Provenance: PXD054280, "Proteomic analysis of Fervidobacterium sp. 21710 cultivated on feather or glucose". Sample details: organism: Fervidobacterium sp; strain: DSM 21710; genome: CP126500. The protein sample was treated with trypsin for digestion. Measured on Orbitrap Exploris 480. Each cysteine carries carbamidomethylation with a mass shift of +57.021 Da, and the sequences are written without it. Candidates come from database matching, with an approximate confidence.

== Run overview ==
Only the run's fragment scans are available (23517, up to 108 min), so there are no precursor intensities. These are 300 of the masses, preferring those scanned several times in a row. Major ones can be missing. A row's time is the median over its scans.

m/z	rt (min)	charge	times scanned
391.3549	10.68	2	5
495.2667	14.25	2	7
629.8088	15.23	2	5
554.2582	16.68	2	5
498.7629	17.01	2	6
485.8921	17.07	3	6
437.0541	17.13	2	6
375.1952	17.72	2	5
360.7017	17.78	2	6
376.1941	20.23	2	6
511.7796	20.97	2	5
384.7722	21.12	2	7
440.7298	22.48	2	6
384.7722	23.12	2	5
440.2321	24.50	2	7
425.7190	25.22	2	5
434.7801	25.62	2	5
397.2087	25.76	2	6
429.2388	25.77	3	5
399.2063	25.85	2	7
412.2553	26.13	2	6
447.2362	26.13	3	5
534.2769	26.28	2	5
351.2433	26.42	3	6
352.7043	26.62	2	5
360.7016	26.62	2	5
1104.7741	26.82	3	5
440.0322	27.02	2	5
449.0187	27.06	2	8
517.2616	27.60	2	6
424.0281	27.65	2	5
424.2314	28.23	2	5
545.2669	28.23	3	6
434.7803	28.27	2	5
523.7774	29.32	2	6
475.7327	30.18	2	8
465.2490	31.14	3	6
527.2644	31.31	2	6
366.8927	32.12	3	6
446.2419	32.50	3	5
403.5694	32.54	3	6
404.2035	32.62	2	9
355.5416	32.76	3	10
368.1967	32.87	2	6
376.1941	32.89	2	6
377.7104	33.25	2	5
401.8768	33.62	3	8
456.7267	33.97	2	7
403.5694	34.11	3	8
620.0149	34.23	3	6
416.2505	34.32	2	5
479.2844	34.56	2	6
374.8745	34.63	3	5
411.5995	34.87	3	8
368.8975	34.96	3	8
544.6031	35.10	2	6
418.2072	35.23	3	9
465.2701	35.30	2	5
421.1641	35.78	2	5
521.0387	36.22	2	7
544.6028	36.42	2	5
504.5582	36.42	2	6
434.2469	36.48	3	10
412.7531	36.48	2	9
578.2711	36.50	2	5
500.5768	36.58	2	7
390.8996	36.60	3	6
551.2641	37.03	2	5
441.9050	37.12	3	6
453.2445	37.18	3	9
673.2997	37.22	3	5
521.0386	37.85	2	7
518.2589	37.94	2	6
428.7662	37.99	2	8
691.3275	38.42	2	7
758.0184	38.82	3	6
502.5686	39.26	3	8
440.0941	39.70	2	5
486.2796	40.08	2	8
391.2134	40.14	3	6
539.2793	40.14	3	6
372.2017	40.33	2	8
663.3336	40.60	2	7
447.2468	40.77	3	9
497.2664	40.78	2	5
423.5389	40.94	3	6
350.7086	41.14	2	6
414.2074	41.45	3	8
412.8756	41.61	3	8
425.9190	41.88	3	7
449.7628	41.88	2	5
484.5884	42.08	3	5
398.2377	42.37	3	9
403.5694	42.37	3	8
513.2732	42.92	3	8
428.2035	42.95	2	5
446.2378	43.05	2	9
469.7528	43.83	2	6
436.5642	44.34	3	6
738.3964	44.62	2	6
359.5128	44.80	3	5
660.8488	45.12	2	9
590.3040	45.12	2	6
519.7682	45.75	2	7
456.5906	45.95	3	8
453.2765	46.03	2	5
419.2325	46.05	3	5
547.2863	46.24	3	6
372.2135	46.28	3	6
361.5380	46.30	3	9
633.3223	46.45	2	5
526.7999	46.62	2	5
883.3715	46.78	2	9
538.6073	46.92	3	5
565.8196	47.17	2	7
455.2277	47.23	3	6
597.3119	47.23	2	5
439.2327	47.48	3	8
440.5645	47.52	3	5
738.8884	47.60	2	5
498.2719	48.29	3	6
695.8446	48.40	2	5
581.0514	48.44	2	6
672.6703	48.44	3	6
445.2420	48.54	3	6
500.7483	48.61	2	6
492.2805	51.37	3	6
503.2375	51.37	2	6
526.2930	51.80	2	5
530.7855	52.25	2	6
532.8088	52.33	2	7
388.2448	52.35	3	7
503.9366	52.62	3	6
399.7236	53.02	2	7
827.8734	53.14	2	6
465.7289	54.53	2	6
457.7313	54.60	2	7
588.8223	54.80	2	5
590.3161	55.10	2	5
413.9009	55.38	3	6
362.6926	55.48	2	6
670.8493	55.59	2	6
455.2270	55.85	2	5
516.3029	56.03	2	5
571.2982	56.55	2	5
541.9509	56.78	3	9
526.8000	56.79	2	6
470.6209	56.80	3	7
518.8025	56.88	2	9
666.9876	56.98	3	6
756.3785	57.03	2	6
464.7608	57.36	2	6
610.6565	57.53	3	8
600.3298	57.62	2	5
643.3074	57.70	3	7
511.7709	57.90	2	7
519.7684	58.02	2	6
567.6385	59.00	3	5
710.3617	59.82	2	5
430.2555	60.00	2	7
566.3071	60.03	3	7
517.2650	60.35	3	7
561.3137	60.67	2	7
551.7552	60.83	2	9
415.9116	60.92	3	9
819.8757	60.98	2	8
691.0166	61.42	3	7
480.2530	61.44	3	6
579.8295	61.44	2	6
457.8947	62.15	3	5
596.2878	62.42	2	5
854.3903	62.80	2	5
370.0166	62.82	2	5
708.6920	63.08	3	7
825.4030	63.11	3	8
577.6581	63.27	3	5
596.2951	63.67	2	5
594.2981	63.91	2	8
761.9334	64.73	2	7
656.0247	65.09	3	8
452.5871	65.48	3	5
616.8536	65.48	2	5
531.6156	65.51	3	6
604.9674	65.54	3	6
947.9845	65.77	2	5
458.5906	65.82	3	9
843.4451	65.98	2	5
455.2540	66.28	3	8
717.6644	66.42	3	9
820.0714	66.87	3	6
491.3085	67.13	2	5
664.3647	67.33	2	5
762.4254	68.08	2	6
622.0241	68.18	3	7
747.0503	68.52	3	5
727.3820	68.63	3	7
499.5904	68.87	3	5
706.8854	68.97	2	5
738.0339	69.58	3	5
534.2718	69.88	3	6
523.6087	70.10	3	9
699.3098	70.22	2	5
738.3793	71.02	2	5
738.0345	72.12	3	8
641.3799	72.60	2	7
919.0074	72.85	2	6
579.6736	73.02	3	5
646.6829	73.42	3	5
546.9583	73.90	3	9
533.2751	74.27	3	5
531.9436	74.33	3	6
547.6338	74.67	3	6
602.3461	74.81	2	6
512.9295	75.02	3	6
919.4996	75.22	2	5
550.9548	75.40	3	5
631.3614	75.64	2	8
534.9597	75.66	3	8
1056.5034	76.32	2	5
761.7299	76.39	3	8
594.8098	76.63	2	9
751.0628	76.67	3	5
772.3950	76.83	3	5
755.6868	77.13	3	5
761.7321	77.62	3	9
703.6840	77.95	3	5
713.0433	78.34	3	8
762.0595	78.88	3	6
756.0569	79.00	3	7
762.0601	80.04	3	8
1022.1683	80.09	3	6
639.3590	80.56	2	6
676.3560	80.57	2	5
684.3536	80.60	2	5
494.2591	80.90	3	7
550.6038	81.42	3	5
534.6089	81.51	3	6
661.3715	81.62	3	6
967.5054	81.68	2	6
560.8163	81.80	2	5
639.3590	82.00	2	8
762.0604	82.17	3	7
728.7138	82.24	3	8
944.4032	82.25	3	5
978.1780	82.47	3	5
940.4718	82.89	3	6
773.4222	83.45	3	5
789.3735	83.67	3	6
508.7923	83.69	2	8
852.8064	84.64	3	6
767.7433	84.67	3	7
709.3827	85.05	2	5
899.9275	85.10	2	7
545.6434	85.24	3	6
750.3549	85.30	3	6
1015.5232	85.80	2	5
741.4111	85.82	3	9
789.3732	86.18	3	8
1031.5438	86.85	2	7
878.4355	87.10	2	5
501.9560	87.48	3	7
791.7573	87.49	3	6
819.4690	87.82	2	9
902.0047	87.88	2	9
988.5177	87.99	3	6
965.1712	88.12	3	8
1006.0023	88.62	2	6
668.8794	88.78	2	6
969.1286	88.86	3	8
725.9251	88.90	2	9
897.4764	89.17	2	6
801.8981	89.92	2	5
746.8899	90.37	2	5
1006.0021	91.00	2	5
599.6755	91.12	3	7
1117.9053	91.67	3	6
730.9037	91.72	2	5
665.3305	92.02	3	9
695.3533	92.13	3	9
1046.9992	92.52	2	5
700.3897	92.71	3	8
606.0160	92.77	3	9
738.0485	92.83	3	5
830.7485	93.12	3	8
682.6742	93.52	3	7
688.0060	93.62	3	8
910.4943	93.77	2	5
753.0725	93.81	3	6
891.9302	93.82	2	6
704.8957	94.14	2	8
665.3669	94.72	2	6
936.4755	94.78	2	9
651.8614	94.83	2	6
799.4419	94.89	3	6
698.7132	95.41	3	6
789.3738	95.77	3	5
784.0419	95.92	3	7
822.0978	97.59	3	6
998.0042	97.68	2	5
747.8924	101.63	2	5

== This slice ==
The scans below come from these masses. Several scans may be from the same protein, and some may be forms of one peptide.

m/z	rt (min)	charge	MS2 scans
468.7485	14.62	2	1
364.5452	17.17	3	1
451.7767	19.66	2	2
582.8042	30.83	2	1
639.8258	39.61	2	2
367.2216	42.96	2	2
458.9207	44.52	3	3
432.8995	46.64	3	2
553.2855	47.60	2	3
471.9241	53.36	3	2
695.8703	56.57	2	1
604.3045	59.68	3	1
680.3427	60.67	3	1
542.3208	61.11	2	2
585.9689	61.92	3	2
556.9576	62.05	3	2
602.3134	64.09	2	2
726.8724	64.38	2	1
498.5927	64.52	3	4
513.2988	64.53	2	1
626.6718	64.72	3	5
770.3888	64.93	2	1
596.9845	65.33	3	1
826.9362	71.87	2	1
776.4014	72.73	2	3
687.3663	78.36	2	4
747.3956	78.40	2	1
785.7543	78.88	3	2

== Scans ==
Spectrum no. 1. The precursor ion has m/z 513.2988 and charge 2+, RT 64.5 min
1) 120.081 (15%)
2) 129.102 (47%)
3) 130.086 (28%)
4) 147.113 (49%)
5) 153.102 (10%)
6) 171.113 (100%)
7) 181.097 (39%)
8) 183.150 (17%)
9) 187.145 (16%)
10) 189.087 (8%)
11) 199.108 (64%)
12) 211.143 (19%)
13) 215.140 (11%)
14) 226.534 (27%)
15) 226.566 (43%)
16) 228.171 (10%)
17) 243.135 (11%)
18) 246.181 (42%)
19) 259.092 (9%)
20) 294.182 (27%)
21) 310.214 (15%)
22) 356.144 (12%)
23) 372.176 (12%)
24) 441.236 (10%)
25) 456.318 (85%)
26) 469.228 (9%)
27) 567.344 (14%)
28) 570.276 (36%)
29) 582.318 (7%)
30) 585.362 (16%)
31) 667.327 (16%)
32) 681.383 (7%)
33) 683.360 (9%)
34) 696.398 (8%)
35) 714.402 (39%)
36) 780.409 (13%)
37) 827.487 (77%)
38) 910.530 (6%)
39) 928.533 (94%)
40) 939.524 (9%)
Interpretation: PTLEEPIVK
Posterior probability: 99%
Other contenders: none found
Source protein: Neelaredoxin (JM64_03975, A0A172T2N1, Fervidobacterium pennivorans)
Fragment ions:
147.113 → y(1)+ +K
246.181 → y(2)+ +V
456.318 → y(4)+ +PI
585.362 → y(5)+ +E
714.402 → y(6)+ +E
827.487 → y(7)+ +L
928.533 → y(8)+ +T
199.108 → b(2)+ +PT
441.236 → b(4)+ +LE
570.276 → b(5)+ +E
667.327 → b(6)+ +P
780.409 → b(7)+ +I
129.102 → y(1)-H2O+
130.086 → y(1)-NH3+
228.171 → y(2)-H2O+
567.344 → y(5)-H2O+
696.398 → y(6)-H2O+
910.530 → y(8)-H2O+
181.097 → b(2)-H2O+
294.182 → b(3)-H2O+
171.113 → a(2)+
183.150 → int. PI-CO
187.145 → int. TL-CO
211.143 → int. PI
215.140 → int. TL
243.135 → int. LE
259.092 → int. EE
310.214 → int. PIV
356.144 → int. EEP
372.176 → int. LEE
469.228 → int. LEEP

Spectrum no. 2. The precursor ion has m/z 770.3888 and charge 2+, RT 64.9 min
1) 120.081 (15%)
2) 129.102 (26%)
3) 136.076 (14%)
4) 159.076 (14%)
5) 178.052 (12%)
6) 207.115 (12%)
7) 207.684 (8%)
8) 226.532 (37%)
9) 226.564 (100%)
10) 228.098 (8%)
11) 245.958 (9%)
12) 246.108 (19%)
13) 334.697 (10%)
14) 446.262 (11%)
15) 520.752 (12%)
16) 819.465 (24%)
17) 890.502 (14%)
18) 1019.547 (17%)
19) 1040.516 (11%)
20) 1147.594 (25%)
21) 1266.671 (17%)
Interpretation: SASFGAEAPLYEAVK
Posterior probability: 99%
Other contenders: none found
Source protein: Pyruvate synthase subunit PorA (porA, A0A7V4KDY3, Fervidobacterium pennivorans)
Fragment ions:
446.262 → y(4)+
819.465 → y(7)+ +PLY
890.502 → y(8)+ +A
1019.547 → y(9)+ +E
1147.594 → y(11)+ +GA
159.076 → b(2)+ +SA
246.108 → b(3)+ +S
129.102 → y(1)-H2O+
228.098 → b(3)-H2O+
120.081 → Imm-F
136.076 → Imm-Y

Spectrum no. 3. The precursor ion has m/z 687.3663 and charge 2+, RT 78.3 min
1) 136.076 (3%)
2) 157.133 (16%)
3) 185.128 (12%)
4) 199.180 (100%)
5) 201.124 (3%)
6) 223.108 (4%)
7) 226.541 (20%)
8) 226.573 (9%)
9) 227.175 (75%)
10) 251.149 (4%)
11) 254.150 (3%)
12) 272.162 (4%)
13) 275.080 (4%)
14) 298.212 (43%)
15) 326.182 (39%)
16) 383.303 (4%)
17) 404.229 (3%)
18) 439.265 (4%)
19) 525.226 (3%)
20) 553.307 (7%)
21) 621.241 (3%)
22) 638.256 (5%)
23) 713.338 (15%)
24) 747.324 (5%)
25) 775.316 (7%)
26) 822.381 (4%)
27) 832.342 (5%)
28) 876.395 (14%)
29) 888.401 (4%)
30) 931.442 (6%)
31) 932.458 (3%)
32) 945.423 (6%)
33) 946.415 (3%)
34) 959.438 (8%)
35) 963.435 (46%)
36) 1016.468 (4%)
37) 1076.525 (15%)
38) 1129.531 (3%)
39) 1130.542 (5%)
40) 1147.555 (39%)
Interpretation: LIALSYCNLHGL
Posterior probability: 50%
Other contenders: LIALSYCNIHGL, 50%
These differ only by I and L, which have the same mass.
Source protein: Neelaredoxin (JM64_03975, A0A172T2N1, Fervidobacterium pennivorans)
Fragment ions (best match):
326.182 → y(3)+ +HGL
439.265 → y(4)+ +L
553.307 → y(5)+ +N
713.338 → y(6)+ +C
876.395 → y(7)+ +Y
963.435 → y(8)+ +S
1076.525 → y(9)+ +L
1147.555 → y(10)+ +A
227.175 → b(2)+ +LI
298.212 → b(3)+ +A
945.423 → y(8)-H2O+
946.415 → y(8)-NH3+
199.180 → a(2)+
157.133 → int. IA-CO
185.128 → int. IA
201.124 → int. LS
251.149 → int. LH
254.150 → int. ALS-H2O
272.162 → int. ALS
275.080 → int. CN
525.226 → int. CNLH
136.076 → Imm-Y

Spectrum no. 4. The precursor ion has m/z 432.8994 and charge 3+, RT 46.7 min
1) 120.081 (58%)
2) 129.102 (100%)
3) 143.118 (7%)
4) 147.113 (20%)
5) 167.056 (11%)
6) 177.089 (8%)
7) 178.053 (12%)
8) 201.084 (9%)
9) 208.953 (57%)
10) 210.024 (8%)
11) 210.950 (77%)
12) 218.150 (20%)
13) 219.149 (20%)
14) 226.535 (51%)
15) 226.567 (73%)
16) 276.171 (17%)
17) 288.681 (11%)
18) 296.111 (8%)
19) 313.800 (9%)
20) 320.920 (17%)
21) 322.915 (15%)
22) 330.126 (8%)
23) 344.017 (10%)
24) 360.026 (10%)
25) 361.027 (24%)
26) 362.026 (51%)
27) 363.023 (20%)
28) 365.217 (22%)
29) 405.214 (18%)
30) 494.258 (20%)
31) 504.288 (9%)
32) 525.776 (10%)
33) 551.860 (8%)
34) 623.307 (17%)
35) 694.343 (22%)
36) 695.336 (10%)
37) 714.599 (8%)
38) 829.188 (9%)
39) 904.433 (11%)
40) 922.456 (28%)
Interpretation: VFKEVAEEFAK
Posterior probability: 99%
Other contenders: none found
Source protein: Pyruvate synthase subunit PorA (porA, A0A7V4KDY3, Fervidobacterium pennivorans)
Fragment ions:
147.113 → y(1)+ +K
218.150 → y(2)+ +A
365.217 → y(3)+ +F
494.258 → y(4)+ +E
623.307 → y(5)+ +E
694.343 → y(6)+ +A
922.456 → y(8)+ +EV
525.776 → y(9)++ +K
504.288 → b(4)+
129.102 → y(1)-H2O+
904.433 → y(8)-H2O+
219.149 → a(2)+
405.214 → int. FKE
120.081 → Imm-F

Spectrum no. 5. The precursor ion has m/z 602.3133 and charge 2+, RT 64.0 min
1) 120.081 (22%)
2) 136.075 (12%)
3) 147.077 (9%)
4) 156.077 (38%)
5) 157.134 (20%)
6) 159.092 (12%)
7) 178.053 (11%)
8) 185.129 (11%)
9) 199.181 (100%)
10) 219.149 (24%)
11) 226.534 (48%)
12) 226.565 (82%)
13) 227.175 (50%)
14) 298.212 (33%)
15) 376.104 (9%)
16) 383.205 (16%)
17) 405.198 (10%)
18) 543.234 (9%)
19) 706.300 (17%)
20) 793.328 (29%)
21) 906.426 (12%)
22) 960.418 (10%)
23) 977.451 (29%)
Interpretation: LIALSYCNLH
Posterior probability: 50%
Other contenders: LIALSYCNIH, 50%
These differ only by I and L, which have the same mass.
Source protein: Neelaredoxin (JM64_03975, A0A172T2N1, Fervidobacterium pennivorans)
Fragment ions (best match):
156.077 → y(1)+ +H
383.205 → y(3)+ +NL
543.234 → y(4)+ +C
706.300 → y(5)+ +Y
793.328 → y(6)+ +S
906.426 → y(7)+ +L
977.451 → y(8)+ +A
227.175 → b(2)+ +LI
298.212 → b(3)+ +A
960.418 → y(8)-NH3+
199.181 → a(2)+
157.134 → int. IA-CO
185.129 → int. IA
136.075 → Imm-Y

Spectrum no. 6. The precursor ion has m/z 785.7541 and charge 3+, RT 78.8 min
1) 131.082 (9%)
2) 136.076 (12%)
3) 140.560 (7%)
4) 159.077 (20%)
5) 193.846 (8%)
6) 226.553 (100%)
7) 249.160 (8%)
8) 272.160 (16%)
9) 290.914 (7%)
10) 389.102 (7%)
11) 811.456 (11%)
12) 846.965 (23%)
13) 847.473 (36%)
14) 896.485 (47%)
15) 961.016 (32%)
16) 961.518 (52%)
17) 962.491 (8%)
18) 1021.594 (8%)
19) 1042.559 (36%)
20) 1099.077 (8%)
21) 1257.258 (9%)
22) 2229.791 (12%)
Interpretation: SALYEVAVRPQIGSYVYGLGGR
Posterior probability: 55%
Other contenders: SALYEVAVRPQLGSYVYGLGGR, 35%
These differ only by I and L, which have the same mass.
Source protein: Pyruvate synthase subunit PorA (porA, A0A7V4KDY3, Fervidobacterium pennivorans)
Fragment ions (best match):
811.456 → y(15)++
846.965 → y(16)++ +A
896.485 → y(17)++ +V
961.016 → y(18)++ +E
1042.559 → y(19)++ +Y
1099.077 → y(20)++ +L
159.077 → b(2)+ +SA
272.160 → b(3)+ +L
131.082 → a(2)+
136.076 → Imm-Y
847.473 → y(16)++ 13C
961.518 → y(18)++ 13C

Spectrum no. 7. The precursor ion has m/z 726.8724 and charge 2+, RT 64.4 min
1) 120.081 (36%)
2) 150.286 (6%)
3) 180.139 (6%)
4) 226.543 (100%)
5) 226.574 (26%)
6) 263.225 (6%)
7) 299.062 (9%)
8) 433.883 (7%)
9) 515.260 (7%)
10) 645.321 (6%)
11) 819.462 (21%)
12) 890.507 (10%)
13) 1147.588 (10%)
Relative to scan 2, this peptide measures about 87.03 Da lighter. Shared peaks include that scan's y(7)+, y(8)+ and y(11)+.
Interpretation: ASFGAEAPLYEAVK
Posterior probability: 60%
Other contenders: none of these, 40%
Source protein: Pyruvate synthase subunit PorA (porA, A0A7V4KDY3, Fervidobacterium pennivorans), if the peptide is right
Fragment ions:
819.462 → y(7)+
890.507 → y(8)+ +A
1147.588 → y(11)+ +GAE
120.081 → Imm-F

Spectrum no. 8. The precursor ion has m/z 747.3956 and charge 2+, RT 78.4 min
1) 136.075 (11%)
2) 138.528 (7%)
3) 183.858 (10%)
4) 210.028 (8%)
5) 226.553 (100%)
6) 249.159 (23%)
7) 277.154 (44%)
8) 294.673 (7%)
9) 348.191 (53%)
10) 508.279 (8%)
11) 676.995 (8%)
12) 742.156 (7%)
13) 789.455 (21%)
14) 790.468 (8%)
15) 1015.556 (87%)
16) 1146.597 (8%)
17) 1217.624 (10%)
Interpretation: LYAMPEGAPYILR
Posterior probability: 90%
Other contenders: none found
Source protein: Neelaredoxin (JM64_03975, A0A172T2N1, Fervidobacterium pennivorans)
Fragment ions:
789.455 → y(7)+
1015.556 → y(9)+ +PE
508.279 → y(9)++
1146.597 → y(10)+ +M
1217.624 → y(11)+ +A
277.154 → b(2)+ +LY
348.191 → b(3)+ +A
249.159 → a(2)+
136.075 → Imm-Y

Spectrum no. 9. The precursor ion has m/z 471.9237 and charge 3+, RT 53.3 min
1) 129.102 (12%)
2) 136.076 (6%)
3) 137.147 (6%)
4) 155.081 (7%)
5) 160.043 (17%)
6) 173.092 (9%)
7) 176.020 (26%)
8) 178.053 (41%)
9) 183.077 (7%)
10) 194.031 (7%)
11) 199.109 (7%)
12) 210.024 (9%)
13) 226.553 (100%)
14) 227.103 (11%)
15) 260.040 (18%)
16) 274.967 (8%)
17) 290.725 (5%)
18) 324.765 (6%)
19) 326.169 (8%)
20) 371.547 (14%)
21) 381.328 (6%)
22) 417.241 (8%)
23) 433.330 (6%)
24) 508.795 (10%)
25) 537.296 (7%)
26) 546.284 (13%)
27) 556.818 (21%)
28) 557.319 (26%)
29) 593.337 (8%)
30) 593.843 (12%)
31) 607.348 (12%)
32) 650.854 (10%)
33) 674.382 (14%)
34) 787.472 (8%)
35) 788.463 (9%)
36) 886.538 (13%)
Interpretation: EATPEVIKELER
Posterior probability: 99%
Other contenders: none found
Source protein: Large ribosomal subunit protein bL9 (rplI, A0A172T0U9, Fervidobacterium pennivorans)
Fragment ions:
417.241 → y(3)+ +LER
546.284 → y(4)+ +E
674.382 → y(5)+ +K
787.472 → y(6)+ +I
886.538 → y(7)+ +V
556.818 → y(9)++ +PE
371.547 → y(9)+++
607.348 → y(10)++ +T
183.077 → b(2)-H2O+
173.092 → a(2)+
326.169 → int. PEV
557.319 → y(9)++ 13C

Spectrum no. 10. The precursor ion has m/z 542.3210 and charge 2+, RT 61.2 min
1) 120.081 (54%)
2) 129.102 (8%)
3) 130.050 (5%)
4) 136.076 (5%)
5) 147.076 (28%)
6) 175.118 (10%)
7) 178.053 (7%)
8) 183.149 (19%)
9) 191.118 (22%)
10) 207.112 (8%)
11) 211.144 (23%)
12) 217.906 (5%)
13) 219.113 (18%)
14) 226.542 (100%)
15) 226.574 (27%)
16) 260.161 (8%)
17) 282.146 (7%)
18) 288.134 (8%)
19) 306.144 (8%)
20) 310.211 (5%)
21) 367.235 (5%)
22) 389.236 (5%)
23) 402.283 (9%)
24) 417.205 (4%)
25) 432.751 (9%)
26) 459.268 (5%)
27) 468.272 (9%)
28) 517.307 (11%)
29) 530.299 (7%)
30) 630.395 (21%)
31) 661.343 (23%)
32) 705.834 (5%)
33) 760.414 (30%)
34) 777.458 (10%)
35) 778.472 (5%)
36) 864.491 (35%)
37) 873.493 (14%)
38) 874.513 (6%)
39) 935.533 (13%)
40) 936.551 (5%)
Interpretation: LPIVMAVANR
Posterior probability: 99%
Other contenders: none found
Source protein: Pyruvate synthase subunit PorA (porA, A0A7V4KDY3, Fervidobacterium pennivorans)
Fragment ions:
175.118 → y(1)+ +R
459.268 → y(4)+ +VAN
530.299 → y(5)+ +A
661.343 → y(6)+ +M
760.414 → y(7)+ +V
873.493 → y(8)+ +I
211.144 → b(2)+ +LP
777.458 → b(8)-H2O+
183.149 → a(2)+
310.211 → int. PIV

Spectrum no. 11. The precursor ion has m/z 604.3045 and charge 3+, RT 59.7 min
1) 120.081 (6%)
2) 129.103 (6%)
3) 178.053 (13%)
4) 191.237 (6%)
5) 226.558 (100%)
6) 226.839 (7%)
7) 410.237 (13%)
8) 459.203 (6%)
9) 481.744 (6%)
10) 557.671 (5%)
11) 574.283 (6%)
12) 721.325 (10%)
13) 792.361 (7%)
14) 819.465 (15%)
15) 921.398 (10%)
Interpretation: DRSASFGAEAPLYEAVK
Posterior probability: 90%
Other contenders: none found
Source protein: Pyruvate synthase subunit PorA (porA, A0A7V4KDY3, Fervidobacterium pennivorans)
Fragment ions:
819.465 → y(7)+
410.237 → y(7)++
721.325 → b(7)+
792.361 → b(8)+ +A
921.398 → b(9)+ +E
129.103 → y(1)-H2O+
574.283 → int. PLYEA
120.081 → Imm-F

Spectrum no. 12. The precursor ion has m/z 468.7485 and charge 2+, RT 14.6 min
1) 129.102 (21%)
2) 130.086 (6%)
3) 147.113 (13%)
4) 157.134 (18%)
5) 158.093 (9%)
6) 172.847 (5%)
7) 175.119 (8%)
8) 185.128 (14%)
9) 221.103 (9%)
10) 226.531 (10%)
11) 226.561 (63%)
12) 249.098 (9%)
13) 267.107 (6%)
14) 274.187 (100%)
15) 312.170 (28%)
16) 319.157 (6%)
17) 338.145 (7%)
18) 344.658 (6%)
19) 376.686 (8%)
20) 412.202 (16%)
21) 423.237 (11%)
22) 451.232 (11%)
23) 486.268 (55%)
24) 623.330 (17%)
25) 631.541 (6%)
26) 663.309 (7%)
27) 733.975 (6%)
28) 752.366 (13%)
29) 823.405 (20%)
Interpretation: IAEHPDVR
Posterior probability: 99%
Other contenders: none found
Source protein: Pyruvate synthase subunit PorA (porA, A0A7V4KDY3, Fervidobacterium pennivorans)
Fragment ions:
175.119 → y(1)+ +R
274.187 → y(2)+ +V
486.268 → y(4)+ +PD
623.330 → y(5)+ +H
312.170 → y(5)++
752.366 → y(6)+ +E
376.686 → y(6)++
823.405 → y(7)+ +A
412.202 → y(7)++
185.128 → b(2)+ +IA
451.232 → b(4)+ +EH
663.309 → b(6)+ +PD
158.093 → y(1)-NH3+
157.134 → a(2)+
423.237 → a(4)+
249.098 → int. EH-H2O
267.107 → int. EH
338.145 → int. AEH

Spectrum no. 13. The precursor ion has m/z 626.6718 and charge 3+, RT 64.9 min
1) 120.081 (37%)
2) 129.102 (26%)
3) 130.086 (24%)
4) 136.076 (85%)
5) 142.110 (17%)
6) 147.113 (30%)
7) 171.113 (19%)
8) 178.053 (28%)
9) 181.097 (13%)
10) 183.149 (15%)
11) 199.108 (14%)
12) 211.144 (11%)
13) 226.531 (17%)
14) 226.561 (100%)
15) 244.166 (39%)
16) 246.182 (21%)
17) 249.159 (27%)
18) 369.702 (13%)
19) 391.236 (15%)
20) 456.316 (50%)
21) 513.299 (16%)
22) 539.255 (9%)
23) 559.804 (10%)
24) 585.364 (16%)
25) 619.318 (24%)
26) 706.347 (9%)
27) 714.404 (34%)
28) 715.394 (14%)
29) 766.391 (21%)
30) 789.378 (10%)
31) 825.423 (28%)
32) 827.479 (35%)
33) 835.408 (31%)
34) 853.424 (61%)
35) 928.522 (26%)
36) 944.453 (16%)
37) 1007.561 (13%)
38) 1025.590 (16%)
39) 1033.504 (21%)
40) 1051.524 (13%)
Relative to scan 1, this peptide measures about 852.41 Da heavier. Recurring here: scan 1's y(1)+, y(2)+, y(4)+, y(5)+, y(6)+ and y(7)+. Moved by the same mass: scan 1's b(2)+ to 1051.524 (b(9)+ here).
Interpretation: IGRYEFSPTLEEPIVK
Posterior probability: 99%
Other contenders: none found
Source protein: Neelaredoxin (JM64_03975, A0A172T2N1, Fervidobacterium pennivorans)
Fragment ions:
147.113 → y(1)+ +K
246.182 → y(2)+ +V
456.316 → y(4)+ +PI
585.364 → y(5)+ +E
714.404 → y(6)+ +E
827.479 → y(7)+ +L
1025.590 → y(9)+ +PT
513.299 → y(9)++
171.113 → b(2)+ +IG
619.318 → b(5)+ +RYE
766.391 → b(6)+ +F
853.424 → b(7)+ +S
1051.524 → b(9)+ +PT
129.102 → y(1)-H2O+
130.086 → y(1)-NH3+
835.408 → b(7)-H2O+
1033.504 → b(9)-H2O+
825.423 → a(7)+
181.097 → int. PT-H2O
183.149 → int. PI-CO
199.108 → int. PT
211.144 → int. PI
120.081 → Imm-F
136.076 → Imm-Y

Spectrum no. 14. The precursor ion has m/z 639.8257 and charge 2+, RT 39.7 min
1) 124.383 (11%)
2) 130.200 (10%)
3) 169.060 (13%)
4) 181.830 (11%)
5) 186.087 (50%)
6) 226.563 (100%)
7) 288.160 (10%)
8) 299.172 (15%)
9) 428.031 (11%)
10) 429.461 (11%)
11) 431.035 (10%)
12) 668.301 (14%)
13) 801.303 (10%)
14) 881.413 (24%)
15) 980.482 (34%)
Interpretation: GQIVNVSDGYAR
Posterior probability: 90%
Other contenders: none found
Source protein: Large ribosomal subunit protein bL9 (rplI, A0A172T0U9, Fervidobacterium pennivorans)
Fragment ions:
668.301 → y(6)+
881.413 → y(8)+ +NV
980.482 → y(9)+ +V
186.087 → b(2)+ +GQ
299.172 → b(3)+ +I
169.060 → b(2)-NH3+

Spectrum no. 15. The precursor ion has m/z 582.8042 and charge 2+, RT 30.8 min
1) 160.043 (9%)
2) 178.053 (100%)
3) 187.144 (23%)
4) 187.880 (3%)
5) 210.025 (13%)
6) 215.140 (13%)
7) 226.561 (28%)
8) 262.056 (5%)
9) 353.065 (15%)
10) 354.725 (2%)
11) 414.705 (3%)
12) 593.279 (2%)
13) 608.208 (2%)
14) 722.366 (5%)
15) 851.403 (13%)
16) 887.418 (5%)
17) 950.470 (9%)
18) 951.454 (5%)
Interpretation: TLVENGNVYR
Posterior probability: 90%
Other contenders: none found
Source protein: Isoleucine--tRNA ligase (ileS, A0A172T3Q9, Fervidobacterium pennivorans)
Fragment ions:
722.366 → y(6)+
851.403 → y(7)+ +E
950.470 → y(8)+ +V
215.140 → b(2)+ +TL
187.144 → a(2)+

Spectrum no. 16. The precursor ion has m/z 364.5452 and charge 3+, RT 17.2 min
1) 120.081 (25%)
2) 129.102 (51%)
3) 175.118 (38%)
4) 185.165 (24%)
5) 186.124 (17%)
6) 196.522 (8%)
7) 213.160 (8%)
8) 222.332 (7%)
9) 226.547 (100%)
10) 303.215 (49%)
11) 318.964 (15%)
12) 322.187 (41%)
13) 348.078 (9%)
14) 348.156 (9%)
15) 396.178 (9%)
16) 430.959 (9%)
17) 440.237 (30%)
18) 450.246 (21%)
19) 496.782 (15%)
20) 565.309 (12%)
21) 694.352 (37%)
Interpretation: VLGKEFDKR
Posterior probability: 99%
Other contenders: none found
Source protein: Large ribosomal subunit protein bL9 (rplI, A0A172T0U9, Fervidobacterium pennivorans)
Fragment ions:
175.118 → y(1)+ +R
303.215 → y(2)+ +K
565.309 → y(4)+ +FD
694.352 → y(5)+ +E
440.237 → y(7)++ +GK
496.782 → y(8)++ +L
213.160 → b(2)+ +VL
185.165 → a(2)+
186.124 → int. GK
120.081 → Imm-F

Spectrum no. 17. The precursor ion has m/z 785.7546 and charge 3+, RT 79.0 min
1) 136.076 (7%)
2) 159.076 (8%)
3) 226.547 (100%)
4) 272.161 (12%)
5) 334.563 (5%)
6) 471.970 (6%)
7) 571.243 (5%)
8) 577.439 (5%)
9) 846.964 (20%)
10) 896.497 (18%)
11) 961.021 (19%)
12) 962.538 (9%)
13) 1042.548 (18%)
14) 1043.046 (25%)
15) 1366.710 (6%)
Interpretation: SALYEVAVRPQIGSYVYGLGGR
Posterior probability: 55%
Other contenders: SALYEVAVRPQLGSYVYGLGGR, 35%
These differ only by I and L, which have the same mass.
Source protein: Pyruvate synthase subunit PorA (porA, A0A7V4KDY3, Fervidobacterium pennivorans)
Fragment ions (best match):
1366.710 → y(13)+
846.964 → y(16)++ +AVR
896.497 → y(17)++ +V
961.021 → y(18)++ +E
1042.548 → y(19)++ +Y
159.076 → b(2)+ +SA
272.161 → b(3)+ +L
136.076 → Imm-Y
1043.046 → y(19)++ 13C

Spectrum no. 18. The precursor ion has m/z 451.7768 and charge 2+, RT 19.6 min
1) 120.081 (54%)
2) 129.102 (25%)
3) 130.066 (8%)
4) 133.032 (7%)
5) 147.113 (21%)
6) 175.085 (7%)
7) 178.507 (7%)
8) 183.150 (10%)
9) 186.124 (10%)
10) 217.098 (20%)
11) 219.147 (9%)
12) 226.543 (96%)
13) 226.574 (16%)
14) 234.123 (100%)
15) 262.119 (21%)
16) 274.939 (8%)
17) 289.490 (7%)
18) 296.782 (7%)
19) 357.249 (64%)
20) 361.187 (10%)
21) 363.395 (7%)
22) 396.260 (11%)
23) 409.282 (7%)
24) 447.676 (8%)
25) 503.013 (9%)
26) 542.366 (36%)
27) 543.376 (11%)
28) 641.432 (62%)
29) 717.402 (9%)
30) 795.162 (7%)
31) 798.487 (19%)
Interpretation: NFVGKPIK
Posterior probability: 95%
Other contenders: none found
Source protein: Pyruvate synthase subunit PorA (porA, A0A7V4KDY3, Fervidobacterium pennivorans)
Fragment ions:
147.113 → y(1)+ +K
357.249 → y(3)+ +PI
542.366 → y(5)+ +GK
641.432 → y(6)+ +V
262.119 → b(2)+ +NF
361.187 → b(3)+ +V
129.102 → y(1)-H2O+
234.123 → a(2)+
186.124 → int. GK
396.260 → int. GKPI
120.081 → Imm-F

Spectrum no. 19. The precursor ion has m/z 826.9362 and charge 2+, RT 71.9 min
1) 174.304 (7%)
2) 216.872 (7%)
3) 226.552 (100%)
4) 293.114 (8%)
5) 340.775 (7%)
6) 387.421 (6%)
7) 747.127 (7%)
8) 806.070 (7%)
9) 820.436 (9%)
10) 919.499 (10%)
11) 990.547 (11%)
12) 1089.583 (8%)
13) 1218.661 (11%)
Interpretation: SALYEVAVRPQLGSY
Posterior probability: 45%
Other contenders: SALYEVAVRPQIGSY, 45%
These differ only by I and L, which have the same mass.
Source protein: Pyruvate synthase subunit PorA (porA, A0A7V4KDY3, Fervidobacterium pennivorans)
Fragment ions (best match):
820.436 → y(7)+
919.499 → y(8)+ +V
990.547 → y(9)+ +A
1089.583 → y(10)+ +V
1218.661 → y(11)+ +E

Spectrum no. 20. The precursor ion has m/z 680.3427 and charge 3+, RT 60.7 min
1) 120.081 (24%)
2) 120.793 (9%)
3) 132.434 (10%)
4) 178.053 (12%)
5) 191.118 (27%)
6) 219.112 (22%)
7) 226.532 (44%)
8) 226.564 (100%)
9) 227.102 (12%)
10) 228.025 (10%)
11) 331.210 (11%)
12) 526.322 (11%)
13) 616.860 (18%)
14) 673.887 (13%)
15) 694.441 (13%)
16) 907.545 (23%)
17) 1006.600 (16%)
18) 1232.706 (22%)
Interpretation: AFANCENPEVNVHIIGVR
Posterior probability: 90%
Other contenders: none found
Source protein: Alkaline shock protein (ENT78_01590, A0A172T4V7, Fervidobacterium pennivorans)
Fragment ions:
331.210 → y(3)+ +GVR
694.441 → y(6)+ +HII
907.545 → y(8)+ +NV
1006.600 → y(9)+ +V
1232.706 → y(11)+ +PE
616.860 → y(11)++
673.887 → y(12)++ +N
219.112 → b(2)+ +AF
191.118 → a(2)+
227.102 → int. PE
120.081 → Imm-F

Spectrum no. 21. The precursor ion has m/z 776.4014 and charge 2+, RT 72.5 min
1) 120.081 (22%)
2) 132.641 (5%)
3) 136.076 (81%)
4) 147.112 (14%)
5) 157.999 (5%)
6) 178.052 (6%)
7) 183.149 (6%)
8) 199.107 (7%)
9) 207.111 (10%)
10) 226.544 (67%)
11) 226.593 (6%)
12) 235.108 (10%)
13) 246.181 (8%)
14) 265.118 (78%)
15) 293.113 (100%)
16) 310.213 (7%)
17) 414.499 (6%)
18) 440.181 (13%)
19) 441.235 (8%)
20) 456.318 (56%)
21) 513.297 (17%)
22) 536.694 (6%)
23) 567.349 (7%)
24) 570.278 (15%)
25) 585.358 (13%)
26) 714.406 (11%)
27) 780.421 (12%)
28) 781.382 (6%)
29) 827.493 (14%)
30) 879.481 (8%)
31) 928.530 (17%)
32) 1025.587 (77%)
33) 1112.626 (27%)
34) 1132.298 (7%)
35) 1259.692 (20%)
Compared with scan 13, the neutral mass is about 326.21 Da lighter. Shared peaks include that scan's y(1)+, y(2)+, y(4)+, y(5)+, y(6)+, y(7)+, y(9)+ and y(9)++. Shifted by that mass: that scan's b(5)+ to 293.113 (b(2)+ here), b(6)+ to 440.181 (b(3)+ here).
Interpretation: YEFSPTLEEPIVK
Posterior probability: 99%
Other contenders: none found
Source protein: Neelaredoxin (JM64_03975, A0A172T2N1, Fervidobacterium pennivorans)
Fragment ions:
147.112 → y(1)+ +K
246.181 → y(2)+ +V
456.318 → y(4)+ +PI
585.358 → y(5)+ +E
714.406 → y(6)+ +E
827.493 → y(7)+ +L
928.530 → y(8)+ +T
1025.587 → y(9)+ +P
513.297 → y(9)++
1112.626 → y(10)+ +S
1259.692 → y(11)+ +F
293.113 → b(2)+ +YE
440.181 → b(3)+ +F
567.349 → y(5)-H2O+
265.118 → a(2)+
199.107 → int. PT
207.111 → int. FS-CO
235.108 → int. FS
310.213 → int. PIV
441.235 → int. PTLE
570.278 → int. PTLEE
120.081 → Imm-F
136.076 → Imm-Y

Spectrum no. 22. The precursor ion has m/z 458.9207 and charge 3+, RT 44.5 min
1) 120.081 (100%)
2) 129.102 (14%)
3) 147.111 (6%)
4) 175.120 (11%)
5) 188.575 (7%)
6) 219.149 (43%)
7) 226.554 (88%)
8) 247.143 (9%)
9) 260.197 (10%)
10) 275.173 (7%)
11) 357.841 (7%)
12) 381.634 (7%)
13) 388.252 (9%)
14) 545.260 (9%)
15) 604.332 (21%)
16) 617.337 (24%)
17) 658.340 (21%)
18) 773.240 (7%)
Interpretation: KASEELLSELQK
Posterior probability: 99%
Other contenders: none found
Source protein: Large ribosomal subunit protein bL9 (rplI, A0A172T0U9, Fervidobacterium pennivorans)
Fragment ions:
147.111 → y(1)+ +K
275.173 → y(2)+ +Q
388.252 → y(3)+ +L
604.332 → y(5)+ +SE
545.260 → b(5)+
658.340 → b(6)+ +L
129.102 → y(1)-H2O+

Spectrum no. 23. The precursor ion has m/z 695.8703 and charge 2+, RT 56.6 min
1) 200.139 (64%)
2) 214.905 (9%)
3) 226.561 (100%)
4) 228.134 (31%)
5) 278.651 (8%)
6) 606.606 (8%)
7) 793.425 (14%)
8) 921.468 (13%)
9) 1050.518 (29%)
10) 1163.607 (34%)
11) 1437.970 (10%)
Interpretation: NIIEQQVEVYR
Posterior probability: 90%
Other contenders: none found
Source protein: Isoleucine--tRNA ligase (ileS, A0A172T3Q9, Fervidobacterium pennivorans)
Fragment ions:
793.425 → y(6)+
921.468 → y(7)+ +Q
1050.518 → y(8)+ +E
1163.607 → y(9)+ +I
228.134 → b(2)+ +NI
200.139 → a(2)+

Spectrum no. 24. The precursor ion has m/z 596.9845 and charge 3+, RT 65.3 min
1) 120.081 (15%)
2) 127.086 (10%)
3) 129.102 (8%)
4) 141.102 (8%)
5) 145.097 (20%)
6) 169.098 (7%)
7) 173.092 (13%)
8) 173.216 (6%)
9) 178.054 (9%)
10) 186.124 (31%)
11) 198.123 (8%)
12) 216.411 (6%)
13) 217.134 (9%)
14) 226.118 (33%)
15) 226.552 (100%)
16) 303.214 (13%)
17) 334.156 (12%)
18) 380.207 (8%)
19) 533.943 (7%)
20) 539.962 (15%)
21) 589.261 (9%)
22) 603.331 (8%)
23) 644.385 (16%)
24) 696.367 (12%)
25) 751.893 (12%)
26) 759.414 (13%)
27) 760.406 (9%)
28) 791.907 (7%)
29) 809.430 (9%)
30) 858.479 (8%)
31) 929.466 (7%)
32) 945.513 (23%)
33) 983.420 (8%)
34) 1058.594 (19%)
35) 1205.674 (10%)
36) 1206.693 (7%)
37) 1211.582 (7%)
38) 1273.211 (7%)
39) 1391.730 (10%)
Interpretation: ATPQWFISVDKNNLR
Posterior probability: 99%
Other contenders: none found
Source protein: Isoleucine--tRNA ligase (ileS, A0A172T3Q9, Fervidobacterium pennivorans)
Fragment ions:
644.385 → y(5)+
759.414 → y(6)+ +D
380.207 → y(6)++
858.479 → y(7)+ +V
945.513 → y(8)+ +S
1058.594 → y(9)+ +I
1205.674 → y(10)+ +F
603.331 → y(10)++
1391.730 → y(11)+ +W
696.367 → y(11)++
760.406 → y(12)++ +Q
173.092 → b(2)+ +AT
751.893 → y(12)-NH3++
145.097 → a(2)+
120.081 → Imm-F

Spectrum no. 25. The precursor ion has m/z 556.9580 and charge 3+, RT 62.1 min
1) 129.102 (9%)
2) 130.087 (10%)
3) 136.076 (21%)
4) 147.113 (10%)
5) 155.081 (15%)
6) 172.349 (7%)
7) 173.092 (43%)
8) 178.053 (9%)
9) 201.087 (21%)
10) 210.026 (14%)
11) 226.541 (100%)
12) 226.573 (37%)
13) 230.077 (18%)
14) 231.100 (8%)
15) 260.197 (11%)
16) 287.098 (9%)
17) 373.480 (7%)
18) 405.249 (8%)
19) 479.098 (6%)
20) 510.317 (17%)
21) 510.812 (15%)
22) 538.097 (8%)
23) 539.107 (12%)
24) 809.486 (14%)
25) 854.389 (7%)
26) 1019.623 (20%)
Interpretation: AENDGYPLHVAEIIK
Posterior probability: 90%
Other contenders: none found
Source protein: 2-oxoglutarate oxidoreductase (ENU12_00260, A0A172T321, Fervidobacterium pennivorans)
Fragment ions:
147.113 → y(1)+ +K
260.197 → y(2)+ +I
809.486 → y(7)+
405.249 → y(7)++
1019.623 → y(9)+ +PL
510.317 → y(9)++
201.087 → b(2)+ +AE
129.102 → y(1)-H2O+
130.087 → y(1)-NH3+
173.092 → a(2)+
287.098 → int. NDG
136.076 → Imm-Y

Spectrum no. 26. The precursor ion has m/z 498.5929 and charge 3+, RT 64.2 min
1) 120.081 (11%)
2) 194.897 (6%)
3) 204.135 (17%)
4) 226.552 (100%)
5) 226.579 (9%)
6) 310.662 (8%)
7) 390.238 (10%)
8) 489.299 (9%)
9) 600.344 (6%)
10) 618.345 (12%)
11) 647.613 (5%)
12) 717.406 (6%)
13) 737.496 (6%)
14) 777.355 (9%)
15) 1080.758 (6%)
Interpretation: KGEWFEVEVSVGK
Posterior probability: 90%
Other contenders: none found
Source protein: Neelaredoxin (JM64_03975, A0A172T2N1, Fervidobacterium pennivorans)
Fragment ions:
204.135 → y(2)+ +GK
390.238 → y(4)+ +SV
489.299 → y(5)+ +V
618.345 → y(6)+ +E
717.406 → y(7)+ +V
777.355 → b(6)+
600.344 → y(6)-H2O+
120.081 → Imm-F

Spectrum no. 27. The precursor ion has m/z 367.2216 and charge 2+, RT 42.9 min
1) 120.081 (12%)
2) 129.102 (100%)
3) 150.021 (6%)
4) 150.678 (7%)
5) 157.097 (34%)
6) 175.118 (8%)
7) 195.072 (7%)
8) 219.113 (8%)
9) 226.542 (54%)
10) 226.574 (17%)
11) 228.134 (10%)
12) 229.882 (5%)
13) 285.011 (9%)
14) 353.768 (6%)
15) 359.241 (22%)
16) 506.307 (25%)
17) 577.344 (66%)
Interpretation: GVAFLAR
Posterior probability: 70%
Other contenders: none of these, 30%
Source protein: 2-oxoglutarate oxidoreductase (ENU12_00260, A0A172T321, Fervidobacterium pennivorans), if the peptide is right
Fragment ions:
175.118 → y(1)+ +R
359.241 → y(3)+ +LA
506.307 → y(4)+ +F
577.344 → y(5)+ +A
157.097 → b(2)+ +GV
228.134 → b(3)+ +A
129.102 → a(2)+
219.113 → int. AF
120.081 → Imm-F

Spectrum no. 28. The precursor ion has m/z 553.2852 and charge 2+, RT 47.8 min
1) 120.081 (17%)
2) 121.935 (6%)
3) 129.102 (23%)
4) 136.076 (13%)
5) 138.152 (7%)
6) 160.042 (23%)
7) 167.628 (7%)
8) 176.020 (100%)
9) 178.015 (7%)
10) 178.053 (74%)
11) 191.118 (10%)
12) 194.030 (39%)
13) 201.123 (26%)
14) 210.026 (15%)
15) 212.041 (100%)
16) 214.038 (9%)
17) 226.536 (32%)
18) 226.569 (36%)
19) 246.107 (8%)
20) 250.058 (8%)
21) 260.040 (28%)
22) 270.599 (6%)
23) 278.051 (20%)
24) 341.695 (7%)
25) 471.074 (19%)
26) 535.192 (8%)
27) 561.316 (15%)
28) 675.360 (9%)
Interpretation: no peptide assigned

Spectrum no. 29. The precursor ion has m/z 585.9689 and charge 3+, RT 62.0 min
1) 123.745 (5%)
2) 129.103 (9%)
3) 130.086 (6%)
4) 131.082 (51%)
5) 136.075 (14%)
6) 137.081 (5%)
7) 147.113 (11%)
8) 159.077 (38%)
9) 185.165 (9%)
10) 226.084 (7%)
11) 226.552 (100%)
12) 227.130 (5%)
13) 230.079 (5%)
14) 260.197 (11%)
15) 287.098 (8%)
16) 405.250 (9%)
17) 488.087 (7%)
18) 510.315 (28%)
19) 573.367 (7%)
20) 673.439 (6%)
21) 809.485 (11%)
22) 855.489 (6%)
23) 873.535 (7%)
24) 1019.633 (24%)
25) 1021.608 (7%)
Against scan 25, this peptide measures about 87.03 Da heavier. The peaks in common include that scan's y(1)+, y(2)+, y(7)+, y(7)++, y(9)+ and y(9)++.
Interpretation: SAENDGYPLHVAEIIK
Posterior probability: 90%
Other contenders: none found
Source protein: 2-oxoglutarate oxidoreductase (ENU12_00260, A0A172T321, Fervidobacterium pennivorans)
Fragment ions:
147.113 → y(1)+ +K
260.197 → y(2)+ +I
573.367 → y(5)+ +AEI
809.485 → y(7)+ +HV
405.250 → y(7)++
1019.633 → y(9)+ +PL
510.315 → y(9)++
159.077 → b(2)+ +SA
129.103 → y(1)-H2O+
130.086 → y(1)-NH3+
131.082 → a(2)+
230.079 → int. ND
287.098 → int. NDG
136.075 → Imm-Y

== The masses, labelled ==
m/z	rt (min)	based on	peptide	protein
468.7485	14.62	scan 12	IAEHPDVR	porA
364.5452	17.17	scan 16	VLGKEFDKR	rplI
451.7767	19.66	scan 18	NFVGKPIK	porA
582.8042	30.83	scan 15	TLVENGNVYR	ileS
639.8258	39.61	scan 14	GQIVNVSDGYAR	rplI
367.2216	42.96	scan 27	GVAFLAR (uncertain)	2-oxoglutarate oxidoreductase (A0A172T321), if the peptide is right
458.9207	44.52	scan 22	KASEELLSELQK	rplI
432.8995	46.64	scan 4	VFKEVAEEFAK	porA
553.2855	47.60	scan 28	unknown	-
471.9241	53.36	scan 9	EATPEVIKELER	rplI
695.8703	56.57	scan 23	NIIEQQVEVYR	ileS
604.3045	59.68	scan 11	DRSASFGAEAPLYEAVK	porA
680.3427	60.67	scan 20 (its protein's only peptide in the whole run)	AFANCENPEVNVHIIGVR	Alkaline shock protein (A0A172T4V7) (rests on one peptide)
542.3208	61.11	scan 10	LPIVMAVANR	porA
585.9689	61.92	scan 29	SAENDGYPLHVAEIIK	2-oxoglutarate oxidoreductase (A0A172T321)
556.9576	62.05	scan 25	AENDGYPLHVAEIIK	2-oxoglutarate oxidoreductase (A0A172T321)
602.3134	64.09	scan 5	LIALSYCNLH (I or L uncertain)	Neelaredoxin (A0A172T2N1)
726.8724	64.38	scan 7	ASFGAEAPLYEAVK (uncertain)	porA, if the peptide is right
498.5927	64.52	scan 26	KGEWFEVEVSVGK	Neelaredoxin (A0A172T2N1)
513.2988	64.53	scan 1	PTLEEPIVK	Neelaredoxin (A0A172T2N1)
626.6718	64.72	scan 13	IGRYEFSPTLEEPIVK	Neelaredoxin (A0A172T2N1)
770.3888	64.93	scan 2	SASFGAEAPLYEAVK	porA
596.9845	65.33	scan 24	ATPQWFISVDKNNLR	ileS
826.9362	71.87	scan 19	SALYEVAVRPQLGSY (I or L uncertain)	porA
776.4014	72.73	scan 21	YEFSPTLEEPIVK	Neelaredoxin (A0A172T2N1)
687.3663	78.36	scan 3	LIALSYCNLHGL (I or L uncertain)	Neelaredoxin (A0A172T2N1)
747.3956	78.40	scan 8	LYAMPEGAPYILR	Neelaredoxin (A0A172T2N1)
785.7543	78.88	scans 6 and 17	SALYEVAVRPQIGSYVYGLGGR (I or L uncertain)	porA

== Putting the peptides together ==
- Scans 1, 3, 5, 8, 13, 21 and 26: 7 peptides of Neelaredoxin (JM64_03975, A0A172T2N1, Fervidobacterium pennivorans). These scans cover residues 28-40, 57-85 and 96-107 of its 118 residues.
- Scans 2, 4, 6, 10, 11, 12, 17, 18 and 19: 8 peptides of Pyruvate synthase subunit PorA (porA, A0A7V4KDY3, Fervidobacterium pennivorans). These scans cover residues 100-109, 153-160, 189-196, 235-245 and 320-358 of its 389 residues. Scan 7 may belong here too.
- Scans 9, 14, 16 and 22: 4 peptides of Large ribosomal subunit protein bL9 (rplI, A0A172T0U9, Fervidobacterium pennivorans). These scans cover residues 16-27, 38-49, 63-74 and 105-113 of its 150 residues.
- Scans 15, 23 and 24: 3 peptides of Isoleucine--tRNA ligase (ileS, A0A172T3Q9, Fervidobacterium pennivorans). These scans cover residues 170-179, 401-415 and 631-641 of its 912 residues.
- Scans 25 and 29: 2 peptides of 2-oxoglutarate oxidoreductase (ENU12_00260, A0A172T321, Fervidobacterium pennivorans). These scans cover residues 152-167 of its 251 residues. Scan 27 may belong here too.